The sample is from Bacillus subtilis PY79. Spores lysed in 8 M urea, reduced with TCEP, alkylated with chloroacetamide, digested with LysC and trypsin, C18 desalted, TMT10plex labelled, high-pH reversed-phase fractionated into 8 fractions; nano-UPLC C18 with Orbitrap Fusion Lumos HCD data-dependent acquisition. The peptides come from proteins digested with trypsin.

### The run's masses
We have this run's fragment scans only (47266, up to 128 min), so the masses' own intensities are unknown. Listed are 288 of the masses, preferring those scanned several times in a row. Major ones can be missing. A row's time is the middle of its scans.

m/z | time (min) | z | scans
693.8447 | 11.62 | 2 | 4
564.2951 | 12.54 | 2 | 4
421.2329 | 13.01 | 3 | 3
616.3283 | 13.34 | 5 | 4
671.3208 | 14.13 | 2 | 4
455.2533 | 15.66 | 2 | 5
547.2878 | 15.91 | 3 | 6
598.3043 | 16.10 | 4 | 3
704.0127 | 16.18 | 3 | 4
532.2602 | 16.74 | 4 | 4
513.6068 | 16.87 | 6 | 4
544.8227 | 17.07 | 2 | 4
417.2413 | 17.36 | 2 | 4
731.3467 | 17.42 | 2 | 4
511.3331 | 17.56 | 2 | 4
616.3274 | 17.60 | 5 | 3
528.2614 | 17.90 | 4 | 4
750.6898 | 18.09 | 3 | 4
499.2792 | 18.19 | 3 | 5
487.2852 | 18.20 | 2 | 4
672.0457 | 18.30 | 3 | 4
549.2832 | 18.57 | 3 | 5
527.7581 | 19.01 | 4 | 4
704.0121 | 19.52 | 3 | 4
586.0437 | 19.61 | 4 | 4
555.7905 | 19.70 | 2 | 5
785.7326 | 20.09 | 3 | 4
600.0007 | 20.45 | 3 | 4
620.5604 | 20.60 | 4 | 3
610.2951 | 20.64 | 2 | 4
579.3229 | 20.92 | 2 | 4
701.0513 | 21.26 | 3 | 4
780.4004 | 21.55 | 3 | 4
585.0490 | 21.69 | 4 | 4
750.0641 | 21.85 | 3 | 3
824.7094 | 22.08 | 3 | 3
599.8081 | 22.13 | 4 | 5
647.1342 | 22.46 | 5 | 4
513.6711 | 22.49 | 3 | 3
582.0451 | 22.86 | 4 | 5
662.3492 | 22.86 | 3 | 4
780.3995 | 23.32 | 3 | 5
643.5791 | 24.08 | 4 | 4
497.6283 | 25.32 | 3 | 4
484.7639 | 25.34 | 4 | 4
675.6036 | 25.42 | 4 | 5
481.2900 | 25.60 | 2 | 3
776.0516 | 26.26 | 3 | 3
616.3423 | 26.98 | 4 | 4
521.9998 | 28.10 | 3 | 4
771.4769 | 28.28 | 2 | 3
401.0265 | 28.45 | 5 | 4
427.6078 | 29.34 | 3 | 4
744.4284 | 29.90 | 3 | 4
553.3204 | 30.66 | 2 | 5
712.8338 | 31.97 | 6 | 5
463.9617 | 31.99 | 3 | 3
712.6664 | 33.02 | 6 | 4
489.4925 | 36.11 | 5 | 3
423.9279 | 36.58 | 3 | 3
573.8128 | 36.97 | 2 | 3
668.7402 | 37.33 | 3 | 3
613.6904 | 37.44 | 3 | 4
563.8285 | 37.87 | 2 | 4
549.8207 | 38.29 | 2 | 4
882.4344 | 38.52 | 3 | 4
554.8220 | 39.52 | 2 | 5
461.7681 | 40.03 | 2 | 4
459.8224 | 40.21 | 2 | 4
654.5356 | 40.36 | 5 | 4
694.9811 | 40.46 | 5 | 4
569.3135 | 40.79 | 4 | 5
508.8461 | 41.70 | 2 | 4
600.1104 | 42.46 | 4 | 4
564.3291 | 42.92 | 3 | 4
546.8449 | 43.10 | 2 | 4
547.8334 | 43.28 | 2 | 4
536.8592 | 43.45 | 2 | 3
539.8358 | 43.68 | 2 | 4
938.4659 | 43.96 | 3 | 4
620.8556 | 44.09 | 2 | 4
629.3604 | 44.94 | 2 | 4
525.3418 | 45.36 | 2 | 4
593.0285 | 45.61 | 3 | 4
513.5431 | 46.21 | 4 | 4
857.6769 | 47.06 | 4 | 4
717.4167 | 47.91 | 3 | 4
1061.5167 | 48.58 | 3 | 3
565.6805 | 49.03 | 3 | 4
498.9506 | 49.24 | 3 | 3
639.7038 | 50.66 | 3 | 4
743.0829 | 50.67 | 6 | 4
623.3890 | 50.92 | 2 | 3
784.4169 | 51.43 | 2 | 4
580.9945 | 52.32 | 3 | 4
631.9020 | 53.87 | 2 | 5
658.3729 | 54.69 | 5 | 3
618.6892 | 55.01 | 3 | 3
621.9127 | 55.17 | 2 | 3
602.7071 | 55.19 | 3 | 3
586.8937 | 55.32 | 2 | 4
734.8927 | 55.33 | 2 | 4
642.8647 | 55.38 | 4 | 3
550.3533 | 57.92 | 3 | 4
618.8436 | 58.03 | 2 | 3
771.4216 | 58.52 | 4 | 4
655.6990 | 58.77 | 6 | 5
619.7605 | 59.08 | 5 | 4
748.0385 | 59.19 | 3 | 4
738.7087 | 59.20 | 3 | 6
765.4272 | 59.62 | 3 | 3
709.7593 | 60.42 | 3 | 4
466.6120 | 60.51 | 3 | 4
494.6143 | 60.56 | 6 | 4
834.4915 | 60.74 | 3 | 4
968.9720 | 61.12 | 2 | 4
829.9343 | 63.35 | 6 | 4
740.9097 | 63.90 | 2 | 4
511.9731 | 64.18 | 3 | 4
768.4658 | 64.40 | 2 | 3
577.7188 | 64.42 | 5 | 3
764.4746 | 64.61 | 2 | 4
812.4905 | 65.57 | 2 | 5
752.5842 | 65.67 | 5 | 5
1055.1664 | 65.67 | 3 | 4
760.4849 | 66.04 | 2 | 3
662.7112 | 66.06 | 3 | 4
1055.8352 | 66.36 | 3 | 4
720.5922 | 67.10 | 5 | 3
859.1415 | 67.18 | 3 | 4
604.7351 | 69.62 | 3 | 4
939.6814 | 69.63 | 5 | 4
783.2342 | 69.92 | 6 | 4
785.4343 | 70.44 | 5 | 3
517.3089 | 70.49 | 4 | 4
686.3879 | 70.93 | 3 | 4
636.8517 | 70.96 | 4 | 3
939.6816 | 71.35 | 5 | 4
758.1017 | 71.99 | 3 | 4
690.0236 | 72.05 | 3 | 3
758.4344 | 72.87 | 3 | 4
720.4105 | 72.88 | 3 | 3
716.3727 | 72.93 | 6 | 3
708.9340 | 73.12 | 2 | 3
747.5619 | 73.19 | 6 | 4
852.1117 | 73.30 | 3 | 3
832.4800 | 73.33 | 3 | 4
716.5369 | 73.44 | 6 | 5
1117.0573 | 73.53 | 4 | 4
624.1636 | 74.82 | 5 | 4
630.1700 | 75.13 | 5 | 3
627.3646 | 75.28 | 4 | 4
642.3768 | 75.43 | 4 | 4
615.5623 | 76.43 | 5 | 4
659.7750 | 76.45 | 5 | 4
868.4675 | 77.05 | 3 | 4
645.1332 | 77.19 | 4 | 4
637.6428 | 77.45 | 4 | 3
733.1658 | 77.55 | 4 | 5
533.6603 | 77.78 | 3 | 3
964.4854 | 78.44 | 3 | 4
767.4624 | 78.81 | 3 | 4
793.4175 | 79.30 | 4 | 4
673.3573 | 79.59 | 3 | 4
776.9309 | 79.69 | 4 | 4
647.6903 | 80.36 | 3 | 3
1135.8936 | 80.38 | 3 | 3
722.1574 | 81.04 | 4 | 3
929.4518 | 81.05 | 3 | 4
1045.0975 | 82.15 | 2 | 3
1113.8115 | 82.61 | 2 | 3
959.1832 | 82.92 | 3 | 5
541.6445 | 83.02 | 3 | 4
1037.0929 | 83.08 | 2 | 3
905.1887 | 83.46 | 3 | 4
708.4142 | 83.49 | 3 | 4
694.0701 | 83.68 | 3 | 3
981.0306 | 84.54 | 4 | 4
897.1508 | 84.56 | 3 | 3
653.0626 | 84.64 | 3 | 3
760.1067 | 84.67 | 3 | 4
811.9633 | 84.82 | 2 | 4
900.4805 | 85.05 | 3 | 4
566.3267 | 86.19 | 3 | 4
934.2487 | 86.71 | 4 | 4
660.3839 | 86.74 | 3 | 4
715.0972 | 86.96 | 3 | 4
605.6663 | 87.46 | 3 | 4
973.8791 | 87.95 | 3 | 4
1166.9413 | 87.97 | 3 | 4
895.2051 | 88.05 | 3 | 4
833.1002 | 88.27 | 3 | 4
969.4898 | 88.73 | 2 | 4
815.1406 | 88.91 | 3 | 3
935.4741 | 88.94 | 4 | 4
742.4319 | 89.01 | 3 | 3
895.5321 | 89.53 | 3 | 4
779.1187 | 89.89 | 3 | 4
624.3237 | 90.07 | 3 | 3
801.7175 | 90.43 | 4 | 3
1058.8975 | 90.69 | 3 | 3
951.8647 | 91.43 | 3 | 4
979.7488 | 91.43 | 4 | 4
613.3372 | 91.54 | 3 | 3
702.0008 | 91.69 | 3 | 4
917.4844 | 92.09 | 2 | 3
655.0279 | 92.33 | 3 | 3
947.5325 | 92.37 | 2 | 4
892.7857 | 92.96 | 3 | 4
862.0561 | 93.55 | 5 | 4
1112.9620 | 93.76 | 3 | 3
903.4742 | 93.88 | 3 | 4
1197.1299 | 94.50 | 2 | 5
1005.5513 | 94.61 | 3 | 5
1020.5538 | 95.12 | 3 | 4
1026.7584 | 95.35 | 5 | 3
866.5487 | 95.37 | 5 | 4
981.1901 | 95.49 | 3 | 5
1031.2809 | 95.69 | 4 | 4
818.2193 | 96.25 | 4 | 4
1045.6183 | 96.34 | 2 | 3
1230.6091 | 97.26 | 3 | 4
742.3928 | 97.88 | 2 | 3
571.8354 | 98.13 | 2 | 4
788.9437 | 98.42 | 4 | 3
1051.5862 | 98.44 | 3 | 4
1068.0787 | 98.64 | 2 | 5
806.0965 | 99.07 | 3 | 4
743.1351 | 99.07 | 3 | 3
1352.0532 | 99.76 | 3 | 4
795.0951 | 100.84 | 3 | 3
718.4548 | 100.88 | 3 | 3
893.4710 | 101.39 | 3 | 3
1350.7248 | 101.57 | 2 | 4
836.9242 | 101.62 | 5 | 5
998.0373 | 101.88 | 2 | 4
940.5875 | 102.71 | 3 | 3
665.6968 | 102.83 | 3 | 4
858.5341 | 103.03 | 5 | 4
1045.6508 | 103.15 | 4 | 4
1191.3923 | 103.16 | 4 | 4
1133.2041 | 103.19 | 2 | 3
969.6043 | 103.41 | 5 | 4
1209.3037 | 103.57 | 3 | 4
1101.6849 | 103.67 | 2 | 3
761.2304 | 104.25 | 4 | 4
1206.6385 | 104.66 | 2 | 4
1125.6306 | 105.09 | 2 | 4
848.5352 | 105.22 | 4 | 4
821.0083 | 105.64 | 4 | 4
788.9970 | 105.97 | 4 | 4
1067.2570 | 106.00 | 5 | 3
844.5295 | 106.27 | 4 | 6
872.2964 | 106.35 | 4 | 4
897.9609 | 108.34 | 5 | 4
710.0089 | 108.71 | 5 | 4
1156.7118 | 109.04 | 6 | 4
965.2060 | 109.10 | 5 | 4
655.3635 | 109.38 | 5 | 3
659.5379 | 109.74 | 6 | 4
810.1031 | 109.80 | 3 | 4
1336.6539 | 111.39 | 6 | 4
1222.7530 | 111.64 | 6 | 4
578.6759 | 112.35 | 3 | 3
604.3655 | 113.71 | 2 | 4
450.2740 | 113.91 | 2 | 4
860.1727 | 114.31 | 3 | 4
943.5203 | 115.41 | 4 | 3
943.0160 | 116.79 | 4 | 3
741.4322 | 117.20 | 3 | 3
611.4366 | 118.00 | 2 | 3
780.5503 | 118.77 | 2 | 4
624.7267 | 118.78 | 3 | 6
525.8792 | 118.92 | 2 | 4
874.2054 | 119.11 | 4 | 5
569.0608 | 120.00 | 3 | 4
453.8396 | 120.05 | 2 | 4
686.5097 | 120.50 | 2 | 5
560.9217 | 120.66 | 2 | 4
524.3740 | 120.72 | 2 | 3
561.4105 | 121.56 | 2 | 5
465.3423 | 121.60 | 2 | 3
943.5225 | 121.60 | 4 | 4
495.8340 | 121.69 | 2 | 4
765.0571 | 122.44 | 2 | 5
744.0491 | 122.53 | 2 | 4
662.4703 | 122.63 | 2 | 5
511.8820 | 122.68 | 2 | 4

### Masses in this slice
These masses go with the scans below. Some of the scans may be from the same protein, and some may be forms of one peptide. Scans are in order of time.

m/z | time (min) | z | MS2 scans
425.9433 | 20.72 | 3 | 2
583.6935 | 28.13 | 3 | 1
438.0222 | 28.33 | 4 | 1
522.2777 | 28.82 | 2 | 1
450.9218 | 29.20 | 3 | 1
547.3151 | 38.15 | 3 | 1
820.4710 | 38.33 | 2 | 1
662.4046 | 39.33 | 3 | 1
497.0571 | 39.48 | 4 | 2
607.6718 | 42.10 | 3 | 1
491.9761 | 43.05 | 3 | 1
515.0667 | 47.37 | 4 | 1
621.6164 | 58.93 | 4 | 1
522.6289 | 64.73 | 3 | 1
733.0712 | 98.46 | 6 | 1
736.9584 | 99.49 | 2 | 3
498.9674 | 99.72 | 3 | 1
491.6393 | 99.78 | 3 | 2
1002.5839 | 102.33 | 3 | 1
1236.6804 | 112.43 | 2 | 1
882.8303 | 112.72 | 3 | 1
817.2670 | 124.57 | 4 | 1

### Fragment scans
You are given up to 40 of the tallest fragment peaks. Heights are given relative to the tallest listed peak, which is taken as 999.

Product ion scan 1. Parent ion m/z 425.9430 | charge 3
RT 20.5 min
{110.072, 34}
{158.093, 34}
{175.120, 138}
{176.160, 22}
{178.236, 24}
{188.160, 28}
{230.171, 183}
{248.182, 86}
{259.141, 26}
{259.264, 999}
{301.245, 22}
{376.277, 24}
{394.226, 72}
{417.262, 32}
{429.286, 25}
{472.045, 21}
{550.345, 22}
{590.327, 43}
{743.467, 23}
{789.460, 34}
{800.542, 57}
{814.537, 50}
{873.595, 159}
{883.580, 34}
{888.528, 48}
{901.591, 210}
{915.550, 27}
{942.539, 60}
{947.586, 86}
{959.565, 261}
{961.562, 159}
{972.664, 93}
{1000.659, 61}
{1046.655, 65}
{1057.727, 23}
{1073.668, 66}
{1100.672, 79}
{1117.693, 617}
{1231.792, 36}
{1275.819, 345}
Assignment: (tmt)-VK(tmt)GGTVTR - 99%
Fragment ions:
prec 1275.819
b5 901.591
whole tag 230.171
a5 873.595
y1 175.120
a6 972.664
y7 947.586
b6 1000.659
b4 800.542
y6 590.327
y1-NH3 158.093
b5-H2O 883.580
y2-NH3 259.141
a1 301.245

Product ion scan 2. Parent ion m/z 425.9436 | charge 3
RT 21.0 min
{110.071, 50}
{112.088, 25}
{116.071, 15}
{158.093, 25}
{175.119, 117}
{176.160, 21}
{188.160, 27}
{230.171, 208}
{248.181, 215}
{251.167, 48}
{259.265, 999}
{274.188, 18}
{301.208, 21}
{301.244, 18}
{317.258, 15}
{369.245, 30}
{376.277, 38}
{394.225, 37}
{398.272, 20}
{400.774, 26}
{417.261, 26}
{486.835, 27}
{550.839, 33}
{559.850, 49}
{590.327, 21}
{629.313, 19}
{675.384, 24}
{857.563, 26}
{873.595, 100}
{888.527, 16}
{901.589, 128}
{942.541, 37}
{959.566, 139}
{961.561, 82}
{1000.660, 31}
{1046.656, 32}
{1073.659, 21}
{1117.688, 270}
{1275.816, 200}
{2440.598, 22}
The same precursor as scan 1. Shared peaks include scan 1's b5, b6, y1 and y6.
Assignment: (tmt)-VK(tmt)GGTVTR - 90%
Fragment ions:
whole tag 230.171
prec 1275.816
b5 901.589
y1 175.119
a5 873.595
b6 1000.660
b4++ 400.774
immonium R-NH3 112.088
y1-NH3 158.093
y6 590.327
a1 301.244

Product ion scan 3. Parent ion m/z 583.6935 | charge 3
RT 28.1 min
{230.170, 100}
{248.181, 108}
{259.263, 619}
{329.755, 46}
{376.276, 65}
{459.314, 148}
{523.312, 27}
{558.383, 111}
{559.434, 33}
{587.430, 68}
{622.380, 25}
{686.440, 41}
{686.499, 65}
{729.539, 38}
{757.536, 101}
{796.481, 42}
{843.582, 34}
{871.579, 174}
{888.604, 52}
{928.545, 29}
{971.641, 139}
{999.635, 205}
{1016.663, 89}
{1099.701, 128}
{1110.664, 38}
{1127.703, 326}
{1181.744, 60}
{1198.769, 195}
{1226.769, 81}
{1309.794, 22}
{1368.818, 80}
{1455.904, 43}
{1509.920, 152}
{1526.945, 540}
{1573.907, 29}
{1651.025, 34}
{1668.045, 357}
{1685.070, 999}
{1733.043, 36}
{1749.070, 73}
Assignment: (tmt)-K(tmt)VANQQVM(ox)K(tmt) - 99%
Fragment ions:
b6 1127.703
b5 999.635
a7 1198.769
b4 871.579
y2-CH4SO 459.314
a5 971.641
a6 1099.701
y3-CH4SO 558.383
b3 757.536
whole tag 230.170
b7 1226.769
prec 1749.070
b1 587.430
b2 686.499
y1 376.276
y4-CH4SO 686.440
a3 729.539
b6-NH3 1110.664
a4 843.582
a1 559.434
y6-CH4SO 928.545
y2 523.312
y3 622.380
b8-CH4SO 1309.794

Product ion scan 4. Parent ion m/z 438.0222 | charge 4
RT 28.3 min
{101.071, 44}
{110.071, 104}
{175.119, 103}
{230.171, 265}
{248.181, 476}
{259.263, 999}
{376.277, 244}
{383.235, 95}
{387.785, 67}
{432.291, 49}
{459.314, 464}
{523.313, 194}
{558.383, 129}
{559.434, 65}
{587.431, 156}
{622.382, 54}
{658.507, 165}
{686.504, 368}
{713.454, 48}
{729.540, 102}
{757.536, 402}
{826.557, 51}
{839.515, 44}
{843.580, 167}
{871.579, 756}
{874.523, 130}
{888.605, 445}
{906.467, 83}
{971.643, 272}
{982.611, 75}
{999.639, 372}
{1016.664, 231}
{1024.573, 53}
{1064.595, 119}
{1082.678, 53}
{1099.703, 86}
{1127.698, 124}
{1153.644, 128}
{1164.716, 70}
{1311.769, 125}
Same neutral mass as scan 3, at another charge and at about the same time. Shared peaks include scan 3's b2, b3, b4, b5, b6, y1, y2 and y3.
Assignment: (tmt)-K(tmt)VANQQVM(ox)K(tmt) - 99%
Fragment ions:
b4 871.579
y2-CH4SO 459.314
b3 757.536
b5 999.639
b2 686.504
a5 971.643
whole tag 230.171
y1 376.277
y2 523.313
a4 843.580
a2 658.507
b1 587.431
y3-CH4SO 558.383
b6 1127.698
a3 729.540
a6 1099.703
b5-NH3 982.611
a1 559.434
y3 622.382
immonium Q 101.071

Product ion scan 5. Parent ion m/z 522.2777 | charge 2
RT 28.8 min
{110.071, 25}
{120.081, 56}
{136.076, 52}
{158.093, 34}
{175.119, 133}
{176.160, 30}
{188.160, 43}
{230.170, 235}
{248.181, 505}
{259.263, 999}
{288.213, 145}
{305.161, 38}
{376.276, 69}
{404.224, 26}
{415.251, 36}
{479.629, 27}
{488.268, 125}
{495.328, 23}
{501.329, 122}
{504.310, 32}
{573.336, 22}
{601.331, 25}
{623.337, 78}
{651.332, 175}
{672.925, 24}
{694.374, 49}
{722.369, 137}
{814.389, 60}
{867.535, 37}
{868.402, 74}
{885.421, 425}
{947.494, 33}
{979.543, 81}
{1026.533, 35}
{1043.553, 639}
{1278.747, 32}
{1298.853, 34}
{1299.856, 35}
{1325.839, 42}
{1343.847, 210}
Assignment: (tmt)-SGNYAFR - 98%
Fragment ions:
prec 1043.553
whole tag 230.170
b4 651.332
b5 722.369
y1 175.119
b3 488.268
a4 623.337
immonium F 120.081
immonium Y 136.076
a5 694.374
y2-NH3 305.161
y1-NH3 158.093

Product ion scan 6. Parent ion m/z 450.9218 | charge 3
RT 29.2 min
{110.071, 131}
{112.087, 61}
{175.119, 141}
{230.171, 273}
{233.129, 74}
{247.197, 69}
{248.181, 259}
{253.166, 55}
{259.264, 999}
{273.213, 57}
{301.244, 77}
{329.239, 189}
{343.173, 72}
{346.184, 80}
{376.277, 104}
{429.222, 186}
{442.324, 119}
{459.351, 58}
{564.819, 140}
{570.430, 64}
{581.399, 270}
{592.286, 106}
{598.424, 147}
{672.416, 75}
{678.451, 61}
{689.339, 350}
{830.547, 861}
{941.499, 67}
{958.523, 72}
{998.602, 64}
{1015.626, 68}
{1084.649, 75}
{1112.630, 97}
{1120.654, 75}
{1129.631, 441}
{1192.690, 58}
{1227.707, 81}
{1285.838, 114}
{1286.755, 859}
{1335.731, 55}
Assignment: (tmt)-VLRPYM(ox)GNR - 99%
Fragment ions:
y6-CH4SO 689.339
whole tag 230.171
b3-NH3 581.399
b1 329.239
y4-CH4SO 429.222
b3 598.424
y1 175.119
b2 442.324
y5-CH4SO 592.286
y3 346.184
a1 301.244
y8-CH4SO 958.523
b7-CH4SO 998.602
a3 570.430
immonium R-NH3 112.087
b4-NH3 678.451

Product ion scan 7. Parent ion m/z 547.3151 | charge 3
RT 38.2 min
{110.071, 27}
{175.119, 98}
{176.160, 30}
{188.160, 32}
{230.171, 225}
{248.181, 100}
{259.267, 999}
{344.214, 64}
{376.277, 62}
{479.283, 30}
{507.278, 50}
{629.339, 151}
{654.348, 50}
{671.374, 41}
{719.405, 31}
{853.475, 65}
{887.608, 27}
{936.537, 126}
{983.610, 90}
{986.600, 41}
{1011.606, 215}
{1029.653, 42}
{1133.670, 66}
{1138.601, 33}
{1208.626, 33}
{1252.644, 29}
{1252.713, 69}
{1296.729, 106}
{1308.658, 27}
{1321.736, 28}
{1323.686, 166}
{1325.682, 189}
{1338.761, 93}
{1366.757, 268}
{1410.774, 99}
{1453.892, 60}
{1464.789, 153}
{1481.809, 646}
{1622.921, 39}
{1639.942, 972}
Assignment: (tmt)-NYFK(tmt)PSGNVR - 99%
Fragment ions:
prec 1639.942
b8 1366.757
whole tag 230.171
b4 1011.606
y6 629.339
y9 1296.729
y1 175.119
a8 1338.761
a4 983.610
b7 1252.713
y8 1133.670
b1 344.214
b2 507.278
b3 654.348
y7 986.600
a2 479.283

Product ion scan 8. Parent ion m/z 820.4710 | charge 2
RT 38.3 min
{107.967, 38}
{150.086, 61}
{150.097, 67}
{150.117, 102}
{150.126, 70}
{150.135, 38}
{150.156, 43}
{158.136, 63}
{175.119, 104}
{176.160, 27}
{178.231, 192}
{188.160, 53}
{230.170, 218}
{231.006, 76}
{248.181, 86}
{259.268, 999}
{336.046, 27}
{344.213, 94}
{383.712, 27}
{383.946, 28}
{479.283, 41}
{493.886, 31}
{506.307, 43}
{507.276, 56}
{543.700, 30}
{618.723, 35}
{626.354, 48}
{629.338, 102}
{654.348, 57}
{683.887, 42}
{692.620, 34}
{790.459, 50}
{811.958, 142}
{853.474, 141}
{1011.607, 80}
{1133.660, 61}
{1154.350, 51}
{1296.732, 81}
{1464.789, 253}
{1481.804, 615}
The same neutral mass as scan 7, in a different charge state and at about the same time. Recurring here: scan 7's b1, b2, b3, b4, y1, y6, y8 and y9.
Assignment: (tmt)-NYFK(tmt)PSGNVR - 99%
Fragment ions:
whole tag 230.170
prec-NH3++ 811.958
y1 175.119
y6 629.338
b1 344.213
y9 1296.732
b4 1011.607
y8 1133.660
b3 654.348
b2 507.276
a3 626.354
b8++ 683.887
a2 479.283

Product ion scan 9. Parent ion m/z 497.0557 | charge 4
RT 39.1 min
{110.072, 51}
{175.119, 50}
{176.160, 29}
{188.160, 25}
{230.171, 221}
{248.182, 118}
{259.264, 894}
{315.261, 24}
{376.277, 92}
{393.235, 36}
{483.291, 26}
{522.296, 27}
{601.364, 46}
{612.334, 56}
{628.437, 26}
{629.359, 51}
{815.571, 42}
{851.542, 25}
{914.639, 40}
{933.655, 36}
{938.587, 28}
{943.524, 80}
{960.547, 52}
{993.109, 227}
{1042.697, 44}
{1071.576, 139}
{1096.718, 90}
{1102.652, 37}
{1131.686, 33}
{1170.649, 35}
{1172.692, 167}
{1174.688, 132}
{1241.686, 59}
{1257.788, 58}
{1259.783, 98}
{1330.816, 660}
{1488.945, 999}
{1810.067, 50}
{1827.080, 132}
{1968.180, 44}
Assignment: (tmt)-RNEVSQQVAVLK(tmt)R - 90%
Fragment ions:
prec++ 993.109
whole tag 230.171
b7 1071.576
b6 943.524
b9 1241.686
y9 1257.788
b3-NH3 612.334
b3 629.359
y1 175.119
a3 601.364
y7 1042.697
y5 815.571
y6 914.639
b8 1170.649
b2-NH3 483.291
y3-NH3 628.437

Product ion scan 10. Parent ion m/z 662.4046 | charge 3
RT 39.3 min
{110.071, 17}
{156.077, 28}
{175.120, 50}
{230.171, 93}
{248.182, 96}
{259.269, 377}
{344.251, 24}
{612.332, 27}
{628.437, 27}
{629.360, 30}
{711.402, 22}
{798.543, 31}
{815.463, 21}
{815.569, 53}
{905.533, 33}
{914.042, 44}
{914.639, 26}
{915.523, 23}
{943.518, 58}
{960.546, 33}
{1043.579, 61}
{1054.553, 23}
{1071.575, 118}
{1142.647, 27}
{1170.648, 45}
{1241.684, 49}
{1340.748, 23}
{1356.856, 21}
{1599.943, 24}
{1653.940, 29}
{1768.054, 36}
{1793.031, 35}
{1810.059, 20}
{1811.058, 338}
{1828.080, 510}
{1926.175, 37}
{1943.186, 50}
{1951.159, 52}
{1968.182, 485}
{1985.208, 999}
Same neutral mass as scan 9, at another charge and at about the same time. Recurring here: that scan's b3, b6, b7, b8, b9, y1, y5 and y6.
Assignment: (tmt)-RNEVSQQVAVLK(tmt)R - 99%
Fragment ions:
prec 1985.208
b7 1071.575
whole tag 230.171
a7 1043.579
b6 943.518
y5 815.569
y1 175.120
b9 1241.684
b8 1170.648
y5-NH3 798.543
b3 629.360
a8 1142.647
b3-NH3 612.332
y3-NH3 628.437
y6 914.639
y12 1599.943
b10 1340.748
a6 915.523
b7-NH3 1054.553
b4-NH3 711.402
y10 1356.856
b5 815.463

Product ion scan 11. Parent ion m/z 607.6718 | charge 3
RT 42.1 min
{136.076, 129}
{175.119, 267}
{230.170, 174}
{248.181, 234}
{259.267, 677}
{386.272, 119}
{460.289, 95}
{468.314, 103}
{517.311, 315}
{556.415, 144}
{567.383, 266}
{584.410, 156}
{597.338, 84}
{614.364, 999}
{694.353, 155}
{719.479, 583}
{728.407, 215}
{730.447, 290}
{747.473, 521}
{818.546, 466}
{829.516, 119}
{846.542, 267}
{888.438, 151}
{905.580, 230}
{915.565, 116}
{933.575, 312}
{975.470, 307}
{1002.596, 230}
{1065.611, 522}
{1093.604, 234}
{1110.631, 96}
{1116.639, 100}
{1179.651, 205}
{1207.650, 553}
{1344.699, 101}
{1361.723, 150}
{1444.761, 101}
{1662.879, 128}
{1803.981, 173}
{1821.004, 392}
Assignment: (tmt)-RVVYVSC(cam)NPGTLAR - 99%
Fragment ions:
y6 614.364
a4 719.479
b8 1207.650
a7 1065.611
b4 747.473
a5 818.546
prec 1821.004
y5 517.311
b6 933.575
y9 975.470
b4-NH3 730.447
b5 846.542
y1 175.119
b3-NH3 567.383
b7 1093.604
a6 905.580
y7 728.407
a8 1179.651
whole tag 230.170
b3 584.410
y8 888.438
b10 1361.723
a3 556.415
immonium Y 136.076
b5-NH3 829.516
b1 386.272
b6-H2O 915.565
b2-NH3 468.314
b10-NH3 1344.699
b11-H2O 1444.761
y4 460.289
y6-NH3 597.338

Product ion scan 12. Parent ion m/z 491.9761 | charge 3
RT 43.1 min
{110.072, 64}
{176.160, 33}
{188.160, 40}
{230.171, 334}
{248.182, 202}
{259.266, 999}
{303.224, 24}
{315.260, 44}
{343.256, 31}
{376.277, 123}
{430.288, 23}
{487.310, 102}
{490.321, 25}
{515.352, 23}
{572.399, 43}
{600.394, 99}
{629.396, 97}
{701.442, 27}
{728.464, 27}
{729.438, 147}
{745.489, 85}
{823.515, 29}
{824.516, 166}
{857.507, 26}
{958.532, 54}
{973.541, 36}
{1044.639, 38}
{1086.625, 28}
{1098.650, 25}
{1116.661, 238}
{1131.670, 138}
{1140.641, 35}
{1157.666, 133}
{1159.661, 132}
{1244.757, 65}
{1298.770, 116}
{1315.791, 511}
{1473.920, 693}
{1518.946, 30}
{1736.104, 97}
Assignment: (tmt)-LSGIEVNRK(tmt) - 99%
Fragment ions:
prec 1473.920
whole tag 230.171
b5 729.438
y8 1131.670
y1 376.277
b3 487.310
b4 600.394
y3-NH3 629.396
y4 745.489
a1 315.260
a4 572.399
y7 1044.639
b1 343.256
y4-NH3 728.464
a5 701.442
y5-NH3 857.507
b8 1098.650
y2-NH3 515.352
b2 430.288

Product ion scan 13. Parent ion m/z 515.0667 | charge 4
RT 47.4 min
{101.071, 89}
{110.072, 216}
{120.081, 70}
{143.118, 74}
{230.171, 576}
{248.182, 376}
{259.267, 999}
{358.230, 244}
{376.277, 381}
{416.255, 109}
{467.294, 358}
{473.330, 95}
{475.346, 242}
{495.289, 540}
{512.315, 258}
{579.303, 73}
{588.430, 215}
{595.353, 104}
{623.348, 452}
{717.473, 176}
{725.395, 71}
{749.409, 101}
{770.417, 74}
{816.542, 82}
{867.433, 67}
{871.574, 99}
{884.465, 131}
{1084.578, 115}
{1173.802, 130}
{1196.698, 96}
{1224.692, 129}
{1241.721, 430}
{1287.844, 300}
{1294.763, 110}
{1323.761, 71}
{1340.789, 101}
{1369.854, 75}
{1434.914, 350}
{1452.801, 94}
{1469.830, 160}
Assignment: (tmt)-QHQFNK(tmt)VELVK(tmt) - 99%
Fragment ions:
whole tag 230.171
b2 495.289
b3 623.348
b6 1241.721
y1 376.277
a2 467.294
y8 1434.914
y7 1287.844
b1 358.230
y2 475.346
immonium H 110.072
y3 588.430
y4 717.473
b8 1469.830
b5 884.465
y6 1173.802
b6-NH3 1224.692
a3 595.353
b7 1340.789
b8-NH3 1452.801
immonium Q 101.071
y5 816.542
b4 770.417
b7-NH3 1323.761
immonium F 120.081
b5-NH3 867.433

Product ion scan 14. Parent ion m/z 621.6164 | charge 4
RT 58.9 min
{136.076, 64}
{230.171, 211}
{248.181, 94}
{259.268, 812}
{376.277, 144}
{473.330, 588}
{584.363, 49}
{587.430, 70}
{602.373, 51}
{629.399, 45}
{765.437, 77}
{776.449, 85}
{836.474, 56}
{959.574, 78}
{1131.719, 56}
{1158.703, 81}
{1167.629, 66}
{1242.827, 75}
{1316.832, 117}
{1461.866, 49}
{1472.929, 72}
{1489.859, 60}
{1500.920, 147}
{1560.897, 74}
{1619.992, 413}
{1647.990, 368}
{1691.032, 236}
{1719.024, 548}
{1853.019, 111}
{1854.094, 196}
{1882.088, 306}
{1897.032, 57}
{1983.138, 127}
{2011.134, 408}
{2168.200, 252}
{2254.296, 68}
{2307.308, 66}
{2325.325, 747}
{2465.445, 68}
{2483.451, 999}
Assignment: (tmt)-K(tmt)WGEK(tmt)PSFAYEPK(tmt) - 99%
Fragment ions:
prec 2483.451
y2 473.330
b9 1719.024
a8 1619.992
b11 2011.134
b8 1647.990
b10 1882.088
a9 1691.032
whole tag 230.171
a10 1854.094
b7 1500.920
y1 376.277
a11 1983.138
b5 1316.832
b4 959.574
y4 765.437
a7 1472.929
b1 587.430
y8 1167.629
immonium Y 136.076
y12 1897.032
y5 836.474
y3 602.373
y3-H2O 584.363

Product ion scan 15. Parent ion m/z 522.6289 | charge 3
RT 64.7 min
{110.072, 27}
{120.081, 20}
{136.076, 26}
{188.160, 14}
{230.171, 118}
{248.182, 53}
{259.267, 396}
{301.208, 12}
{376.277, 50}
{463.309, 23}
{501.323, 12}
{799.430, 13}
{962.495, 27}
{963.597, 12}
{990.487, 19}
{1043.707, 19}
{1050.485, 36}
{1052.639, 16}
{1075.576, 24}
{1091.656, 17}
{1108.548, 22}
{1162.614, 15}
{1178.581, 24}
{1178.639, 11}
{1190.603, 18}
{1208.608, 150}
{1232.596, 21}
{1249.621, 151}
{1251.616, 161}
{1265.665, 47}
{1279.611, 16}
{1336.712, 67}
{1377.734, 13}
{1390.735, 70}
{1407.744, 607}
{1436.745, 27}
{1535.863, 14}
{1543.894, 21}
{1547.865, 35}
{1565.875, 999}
Assignment: not identified

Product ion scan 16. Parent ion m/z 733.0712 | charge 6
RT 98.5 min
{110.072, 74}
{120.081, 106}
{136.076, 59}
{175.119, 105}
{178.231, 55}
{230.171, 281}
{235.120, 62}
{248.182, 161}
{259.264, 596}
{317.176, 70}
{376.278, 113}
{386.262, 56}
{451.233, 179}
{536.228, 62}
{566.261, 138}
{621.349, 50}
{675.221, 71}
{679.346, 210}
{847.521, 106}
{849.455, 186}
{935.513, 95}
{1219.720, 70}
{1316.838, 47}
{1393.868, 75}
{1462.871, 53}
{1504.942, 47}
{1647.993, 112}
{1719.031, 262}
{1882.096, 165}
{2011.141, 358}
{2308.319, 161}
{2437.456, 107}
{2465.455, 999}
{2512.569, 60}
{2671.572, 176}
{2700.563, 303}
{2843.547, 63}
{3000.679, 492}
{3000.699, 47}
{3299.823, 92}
Assignment: (tmt)-K(tmt)WGEK(tmt)PSFAYEPK(tmt)PHWDIADELGILDFER at M+3 - 90%
Fragment ions:
b13 2465.455
b17 3000.679
b11 2011.141
whole tag 230.171
b9 1719.031
y5 679.346
y7 849.455
y3 451.233
b10 1882.096
y4 566.261
b8 1647.993
a13 2437.456
immonium F 120.081
y1 175.119
b20 3299.823
immonium H 110.072
int(PHWD) 536.228
int(PH) 235.120
immonium Y 136.076
b5 1316.838

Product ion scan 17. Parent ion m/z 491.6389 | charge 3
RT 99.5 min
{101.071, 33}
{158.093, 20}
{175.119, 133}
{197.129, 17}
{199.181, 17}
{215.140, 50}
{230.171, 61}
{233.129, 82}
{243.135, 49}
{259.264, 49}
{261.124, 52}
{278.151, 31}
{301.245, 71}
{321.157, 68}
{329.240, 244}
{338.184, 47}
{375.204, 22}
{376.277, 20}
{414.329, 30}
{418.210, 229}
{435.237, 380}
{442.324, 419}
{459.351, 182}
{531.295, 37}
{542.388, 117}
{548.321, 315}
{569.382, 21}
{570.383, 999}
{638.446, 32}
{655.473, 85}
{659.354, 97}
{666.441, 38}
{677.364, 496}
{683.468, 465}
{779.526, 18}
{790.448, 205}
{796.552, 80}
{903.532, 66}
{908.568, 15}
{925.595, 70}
Assignment: (tmt)-VLQLLELPYR - 99%
Fragment ions:
b3 570.383
y5 677.364
b4 683.468
b2 442.324
y3 435.237
y4 548.321
b1 329.240
y3-NH3 418.210
y6 790.448
y1 175.119
a3 542.388
y5-H2O 659.354
a4 655.473
int(PY-CO) 233.129
b5 796.552
a1 301.245
b6 925.595
y2-NH3 321.157
y7 903.532
whole tag 230.171
int(PY) 261.124
int(LE-CO) 215.140
int(LE) 243.135
y2 338.184
b4-NH3 666.441
y4-NH3 531.295
immonium Q 101.071
a2 414.329
y1-NH3 158.093
b5-NH3 779.526
b6-NH3 908.568

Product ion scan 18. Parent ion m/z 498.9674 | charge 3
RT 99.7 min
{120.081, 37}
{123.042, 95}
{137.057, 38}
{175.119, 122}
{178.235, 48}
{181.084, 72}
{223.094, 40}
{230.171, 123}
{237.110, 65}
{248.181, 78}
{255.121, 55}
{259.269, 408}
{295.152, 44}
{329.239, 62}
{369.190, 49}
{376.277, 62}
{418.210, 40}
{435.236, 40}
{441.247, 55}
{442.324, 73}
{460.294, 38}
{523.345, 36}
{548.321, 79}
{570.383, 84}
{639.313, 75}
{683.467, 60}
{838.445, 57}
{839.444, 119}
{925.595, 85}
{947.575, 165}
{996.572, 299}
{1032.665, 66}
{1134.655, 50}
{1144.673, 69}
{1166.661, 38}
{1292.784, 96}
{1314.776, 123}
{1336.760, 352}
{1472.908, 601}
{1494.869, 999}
Assignment: (tmt)-VLQLLELPYR, carrying a sodium ion in place of a proton (+21.982 Da) at an undetermined site - 40% or none of these - 60%
Fragment ions:
b6 947.575
whole tag 230.171
y1 175.119
b3 570.383
y4 548.321
b2 442.324
b1 329.239
b4 683.467
y3 435.236
y3-NH3 418.210
y9 1166.661

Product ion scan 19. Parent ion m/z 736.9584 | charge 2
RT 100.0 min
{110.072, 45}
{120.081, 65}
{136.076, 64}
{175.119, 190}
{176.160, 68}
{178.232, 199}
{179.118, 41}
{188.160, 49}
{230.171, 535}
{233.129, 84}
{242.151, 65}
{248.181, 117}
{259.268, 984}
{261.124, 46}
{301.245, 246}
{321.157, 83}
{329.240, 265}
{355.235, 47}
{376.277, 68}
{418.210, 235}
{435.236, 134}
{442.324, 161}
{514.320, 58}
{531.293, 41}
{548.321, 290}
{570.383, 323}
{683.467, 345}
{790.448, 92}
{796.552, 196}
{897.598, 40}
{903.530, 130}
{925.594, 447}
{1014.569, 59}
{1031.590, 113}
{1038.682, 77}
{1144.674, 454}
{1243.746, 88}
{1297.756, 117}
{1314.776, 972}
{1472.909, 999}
The same neutral mass as scan 17, in a different charge state. Recurring here: scan 17's b4, b5, b6, y1, y3, y4, y6 and y7.
Assignment: (tmt)-VLQLLELPYR - 99%
Fragment ions:
prec 1472.909
whole tag 230.171
y9 1144.674
b6 925.594
b4 683.467
b3 570.383
y4 548.321
b1 329.240
a1 301.245
y3-NH3 418.210
b5 796.552
y1 175.119
b2 442.324
y3 435.236
y7 903.530
y8 1031.590
y6 790.448
int(PY-CO) 233.129
y2-NH3 321.157
b7 1038.682
int(LQ) 242.151
immonium Y 136.076
y8-NH3 1014.569
int(LQL) 355.235
int(PY) 261.124
y4-NH3 531.293
a6 897.598

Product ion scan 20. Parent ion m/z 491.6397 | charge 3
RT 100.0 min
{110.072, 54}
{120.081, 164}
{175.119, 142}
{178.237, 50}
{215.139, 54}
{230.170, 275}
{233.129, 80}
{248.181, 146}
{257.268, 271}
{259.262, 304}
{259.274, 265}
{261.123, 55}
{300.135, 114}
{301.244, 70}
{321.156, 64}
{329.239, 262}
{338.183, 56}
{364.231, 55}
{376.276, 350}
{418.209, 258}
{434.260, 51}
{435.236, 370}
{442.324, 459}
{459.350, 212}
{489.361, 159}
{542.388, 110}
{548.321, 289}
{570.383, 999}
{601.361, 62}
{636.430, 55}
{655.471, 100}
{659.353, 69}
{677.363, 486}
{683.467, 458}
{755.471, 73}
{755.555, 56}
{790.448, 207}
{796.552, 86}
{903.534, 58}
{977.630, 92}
Same precursor as scan 17. Recurring here: that scan's b5, y1, y2, y3, y4, y5, y6 and y7.
Assignment: (tmt)-VLQLLELPYR - 99%
Fragment ions:
b3 570.383
y5 677.363
b2 442.324
b4 683.467
y3 435.236
y4 548.321
whole tag 230.170
b1 329.239
y3-NH3 418.209
y6 790.448
y1 175.119
a3 542.388
a4 655.471
b5 796.552
int(PY-CO) 233.129
a1 301.244
y5-H2O 659.353
y2-NH3 321.156
y7 903.534
y2 338.183
int(PY) 261.123

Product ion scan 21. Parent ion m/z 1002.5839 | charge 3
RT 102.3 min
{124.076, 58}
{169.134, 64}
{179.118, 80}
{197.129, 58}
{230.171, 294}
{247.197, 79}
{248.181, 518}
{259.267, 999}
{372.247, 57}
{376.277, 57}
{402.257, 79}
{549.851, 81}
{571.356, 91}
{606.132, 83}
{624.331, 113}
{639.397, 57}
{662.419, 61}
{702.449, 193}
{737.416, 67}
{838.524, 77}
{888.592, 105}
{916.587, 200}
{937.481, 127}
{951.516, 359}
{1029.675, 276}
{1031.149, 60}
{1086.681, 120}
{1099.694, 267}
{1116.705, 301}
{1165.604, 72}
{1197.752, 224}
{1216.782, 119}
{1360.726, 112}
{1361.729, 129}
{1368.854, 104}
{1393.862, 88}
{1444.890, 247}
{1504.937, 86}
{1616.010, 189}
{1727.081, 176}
Assignment: (tmt)-K(tmt)DTLLSVLNLSPVVQGGTIAESFR at M+3 - 85% or none of these - 15%
Fragment ions:
b6 1116.705
whole tag 230.171
b5 1029.675
b7-H2O 1197.752
b4 916.587
b2 702.449
y13 iso1 1361.729
y9 937.481
y13 1360.726
a4 888.592
b6-H2O++ 549.851
b3++ 402.257

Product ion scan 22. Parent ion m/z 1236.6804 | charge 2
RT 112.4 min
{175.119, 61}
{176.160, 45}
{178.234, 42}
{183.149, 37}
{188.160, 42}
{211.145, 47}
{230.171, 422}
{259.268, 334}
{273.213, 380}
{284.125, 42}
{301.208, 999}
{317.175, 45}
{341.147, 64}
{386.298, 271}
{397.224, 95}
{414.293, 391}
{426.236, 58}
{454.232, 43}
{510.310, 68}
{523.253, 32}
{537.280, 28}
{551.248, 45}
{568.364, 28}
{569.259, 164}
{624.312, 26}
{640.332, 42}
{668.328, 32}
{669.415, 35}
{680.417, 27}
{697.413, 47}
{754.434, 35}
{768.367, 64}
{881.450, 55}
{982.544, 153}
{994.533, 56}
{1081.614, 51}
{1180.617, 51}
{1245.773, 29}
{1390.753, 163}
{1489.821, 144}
Assignment: (tmt)-AIPGEGIDVPIWLLGSSGFSAR at M+1 - 99%
Fragment ions:
b1 301.208
whole tag 230.171
b2 414.293
a1 273.213
a2 386.298
int(PGEGID) 569.259
y13 1390.753
b8 982.544
y14 1489.821
int(PIW) 397.224
int(PIWL) 510.310
y8 768.367
int(PGEG) 341.147
y1 175.119
y10 994.533
y9 881.450
b9 1081.614
y11 1180.617
b5 697.413
int(IP) 211.145
int(PGEGI) 454.232
int(PGE) 284.125
int(IP-CO) 183.149
b6 754.434
a5 669.415
y5 537.280
b4 568.364
int(PIWLLG) 680.417
y6 624.312

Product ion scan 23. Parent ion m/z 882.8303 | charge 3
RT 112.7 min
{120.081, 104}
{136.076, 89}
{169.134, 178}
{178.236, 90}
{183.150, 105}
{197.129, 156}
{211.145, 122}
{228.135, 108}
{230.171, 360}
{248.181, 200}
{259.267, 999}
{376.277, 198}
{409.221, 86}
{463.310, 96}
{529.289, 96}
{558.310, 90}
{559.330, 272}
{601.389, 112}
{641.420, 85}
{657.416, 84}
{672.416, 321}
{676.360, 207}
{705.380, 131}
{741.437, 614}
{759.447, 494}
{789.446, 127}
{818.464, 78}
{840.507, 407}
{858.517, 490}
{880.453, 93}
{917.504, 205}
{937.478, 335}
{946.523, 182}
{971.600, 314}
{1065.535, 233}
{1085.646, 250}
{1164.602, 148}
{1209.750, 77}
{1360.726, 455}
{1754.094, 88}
Assignment: (tmt)-DTLLSVLNLSPVVQGGTIAESFR at M+1 - 99%
Fragment ions:
b5-H2O 741.437
b5 759.447
b6 858.517
y13 1360.726
b6-H2O 840.507
whole tag 230.171
y9 937.478
b4 672.416
b7 971.600
b3 559.330
b8 1085.646
y10 1065.535
int(PV-CO) 169.134
int(PV) 197.129
y11 1164.602
int(LN) 228.135
immonium F 120.081
y8 880.453
y3 409.221

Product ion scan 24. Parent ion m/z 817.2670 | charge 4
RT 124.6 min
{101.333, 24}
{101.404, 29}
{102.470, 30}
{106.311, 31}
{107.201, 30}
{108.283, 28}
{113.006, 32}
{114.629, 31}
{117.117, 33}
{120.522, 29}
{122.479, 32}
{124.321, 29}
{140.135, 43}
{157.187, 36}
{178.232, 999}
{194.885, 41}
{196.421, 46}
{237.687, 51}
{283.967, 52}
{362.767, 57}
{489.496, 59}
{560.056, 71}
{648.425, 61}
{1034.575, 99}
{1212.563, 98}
Assignment: none found

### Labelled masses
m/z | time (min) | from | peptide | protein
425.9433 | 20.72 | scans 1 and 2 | (tmt)-VK(tmt)GGTVTR | rplT
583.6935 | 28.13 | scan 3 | (tmt)-K(tmt)VANQQVM(ox)K(tmt) | rplT
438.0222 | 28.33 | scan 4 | (tmt)-K(tmt)VANQQVM(ox)K(tmt) | rplT
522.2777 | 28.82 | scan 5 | (tmt)-SGNYAFR | rplT
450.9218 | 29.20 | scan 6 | (tmt)-VLRPYM(ox)GNR | serS
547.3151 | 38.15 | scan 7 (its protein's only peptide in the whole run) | (tmt)-NYFK(tmt)PSGNVR | yvbT (rests on one peptide)
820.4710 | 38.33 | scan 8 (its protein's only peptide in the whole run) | (tmt)-NYFK(tmt)PSGNVR | yvbT (rests on one peptide)
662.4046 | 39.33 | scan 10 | (tmt)-RNEVSQQVAVLK(tmt)R | serS
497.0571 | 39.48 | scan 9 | (tmt)-RNEVSQQVAVLK(tmt)R | serS
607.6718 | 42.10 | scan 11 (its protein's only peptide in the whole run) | (tmt)-RVVYVSC(cam)NPGTLAR | rlmCD (rests on one peptide)
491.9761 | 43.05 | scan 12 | (tmt)-LSGIEVNRK(tmt) | rplT
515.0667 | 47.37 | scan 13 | (tmt)-QHQFNK(tmt)VELVK(tmt) | serS
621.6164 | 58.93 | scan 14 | (tmt)-K(tmt)WGEK(tmt)PSFAYEPK(tmt) | serS
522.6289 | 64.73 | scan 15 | unknown | -
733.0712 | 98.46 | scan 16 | (tmt)-K(tmt)WGEK(tmt)PSFAYEPK(tmt)PHWDIADELGILDFER at M+3 | serS
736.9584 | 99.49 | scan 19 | (tmt)-VLQLLELPYR | serS
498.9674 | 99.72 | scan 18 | (tmt)-VLQLLELPYR plus a sodium ion in place of a proton (+21.982 Da), site not determined (only a guess) | serS, if the peptide is right
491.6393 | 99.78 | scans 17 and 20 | (tmt)-VLQLLELPYR | serS
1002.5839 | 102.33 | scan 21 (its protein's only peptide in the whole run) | (tmt)-K(tmt)DTLLSVLNLSPVVQGGTIAESFR at M+3 | yvbT (rests on one peptide)
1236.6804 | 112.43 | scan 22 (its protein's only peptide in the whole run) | (tmt)-AIPGEGIDVPIWLLGSSGFSAR at M+1 | yvbT (rests on one peptide)
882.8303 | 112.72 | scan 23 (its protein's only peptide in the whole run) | (tmt)-DTLLSVLNLSPVVQGGTIAESFR at M+1 | yvbT (rests on one peptide)
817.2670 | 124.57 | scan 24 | unknown | -

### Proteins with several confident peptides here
- Scans 1, 2, 3, 4, 5 and 12: 4 peptides of Large ribosomal subunit protein bL20 (rplT, P55873). These scans cover residues 4-11, 33-48 and 85-93 of its 119 residues.
- Scans 6, 9, 10, 13, 14, 16, 17, 19 and 20: 6 peptides of Serine--tRNA ligase (serS, P37464). These scans cover residues 52-64, 126-154, 278-288, 309-318 and 412-420 of its 425 residues. Scan 18 may belong here too.
- Scans 7, 8, 21, 22 and 23: 4 peptides of Uncharacterized protein YvbT (yvbT, O32254). These scans cover residues 7-30, 146-155 and 160-181 of its 336 residues.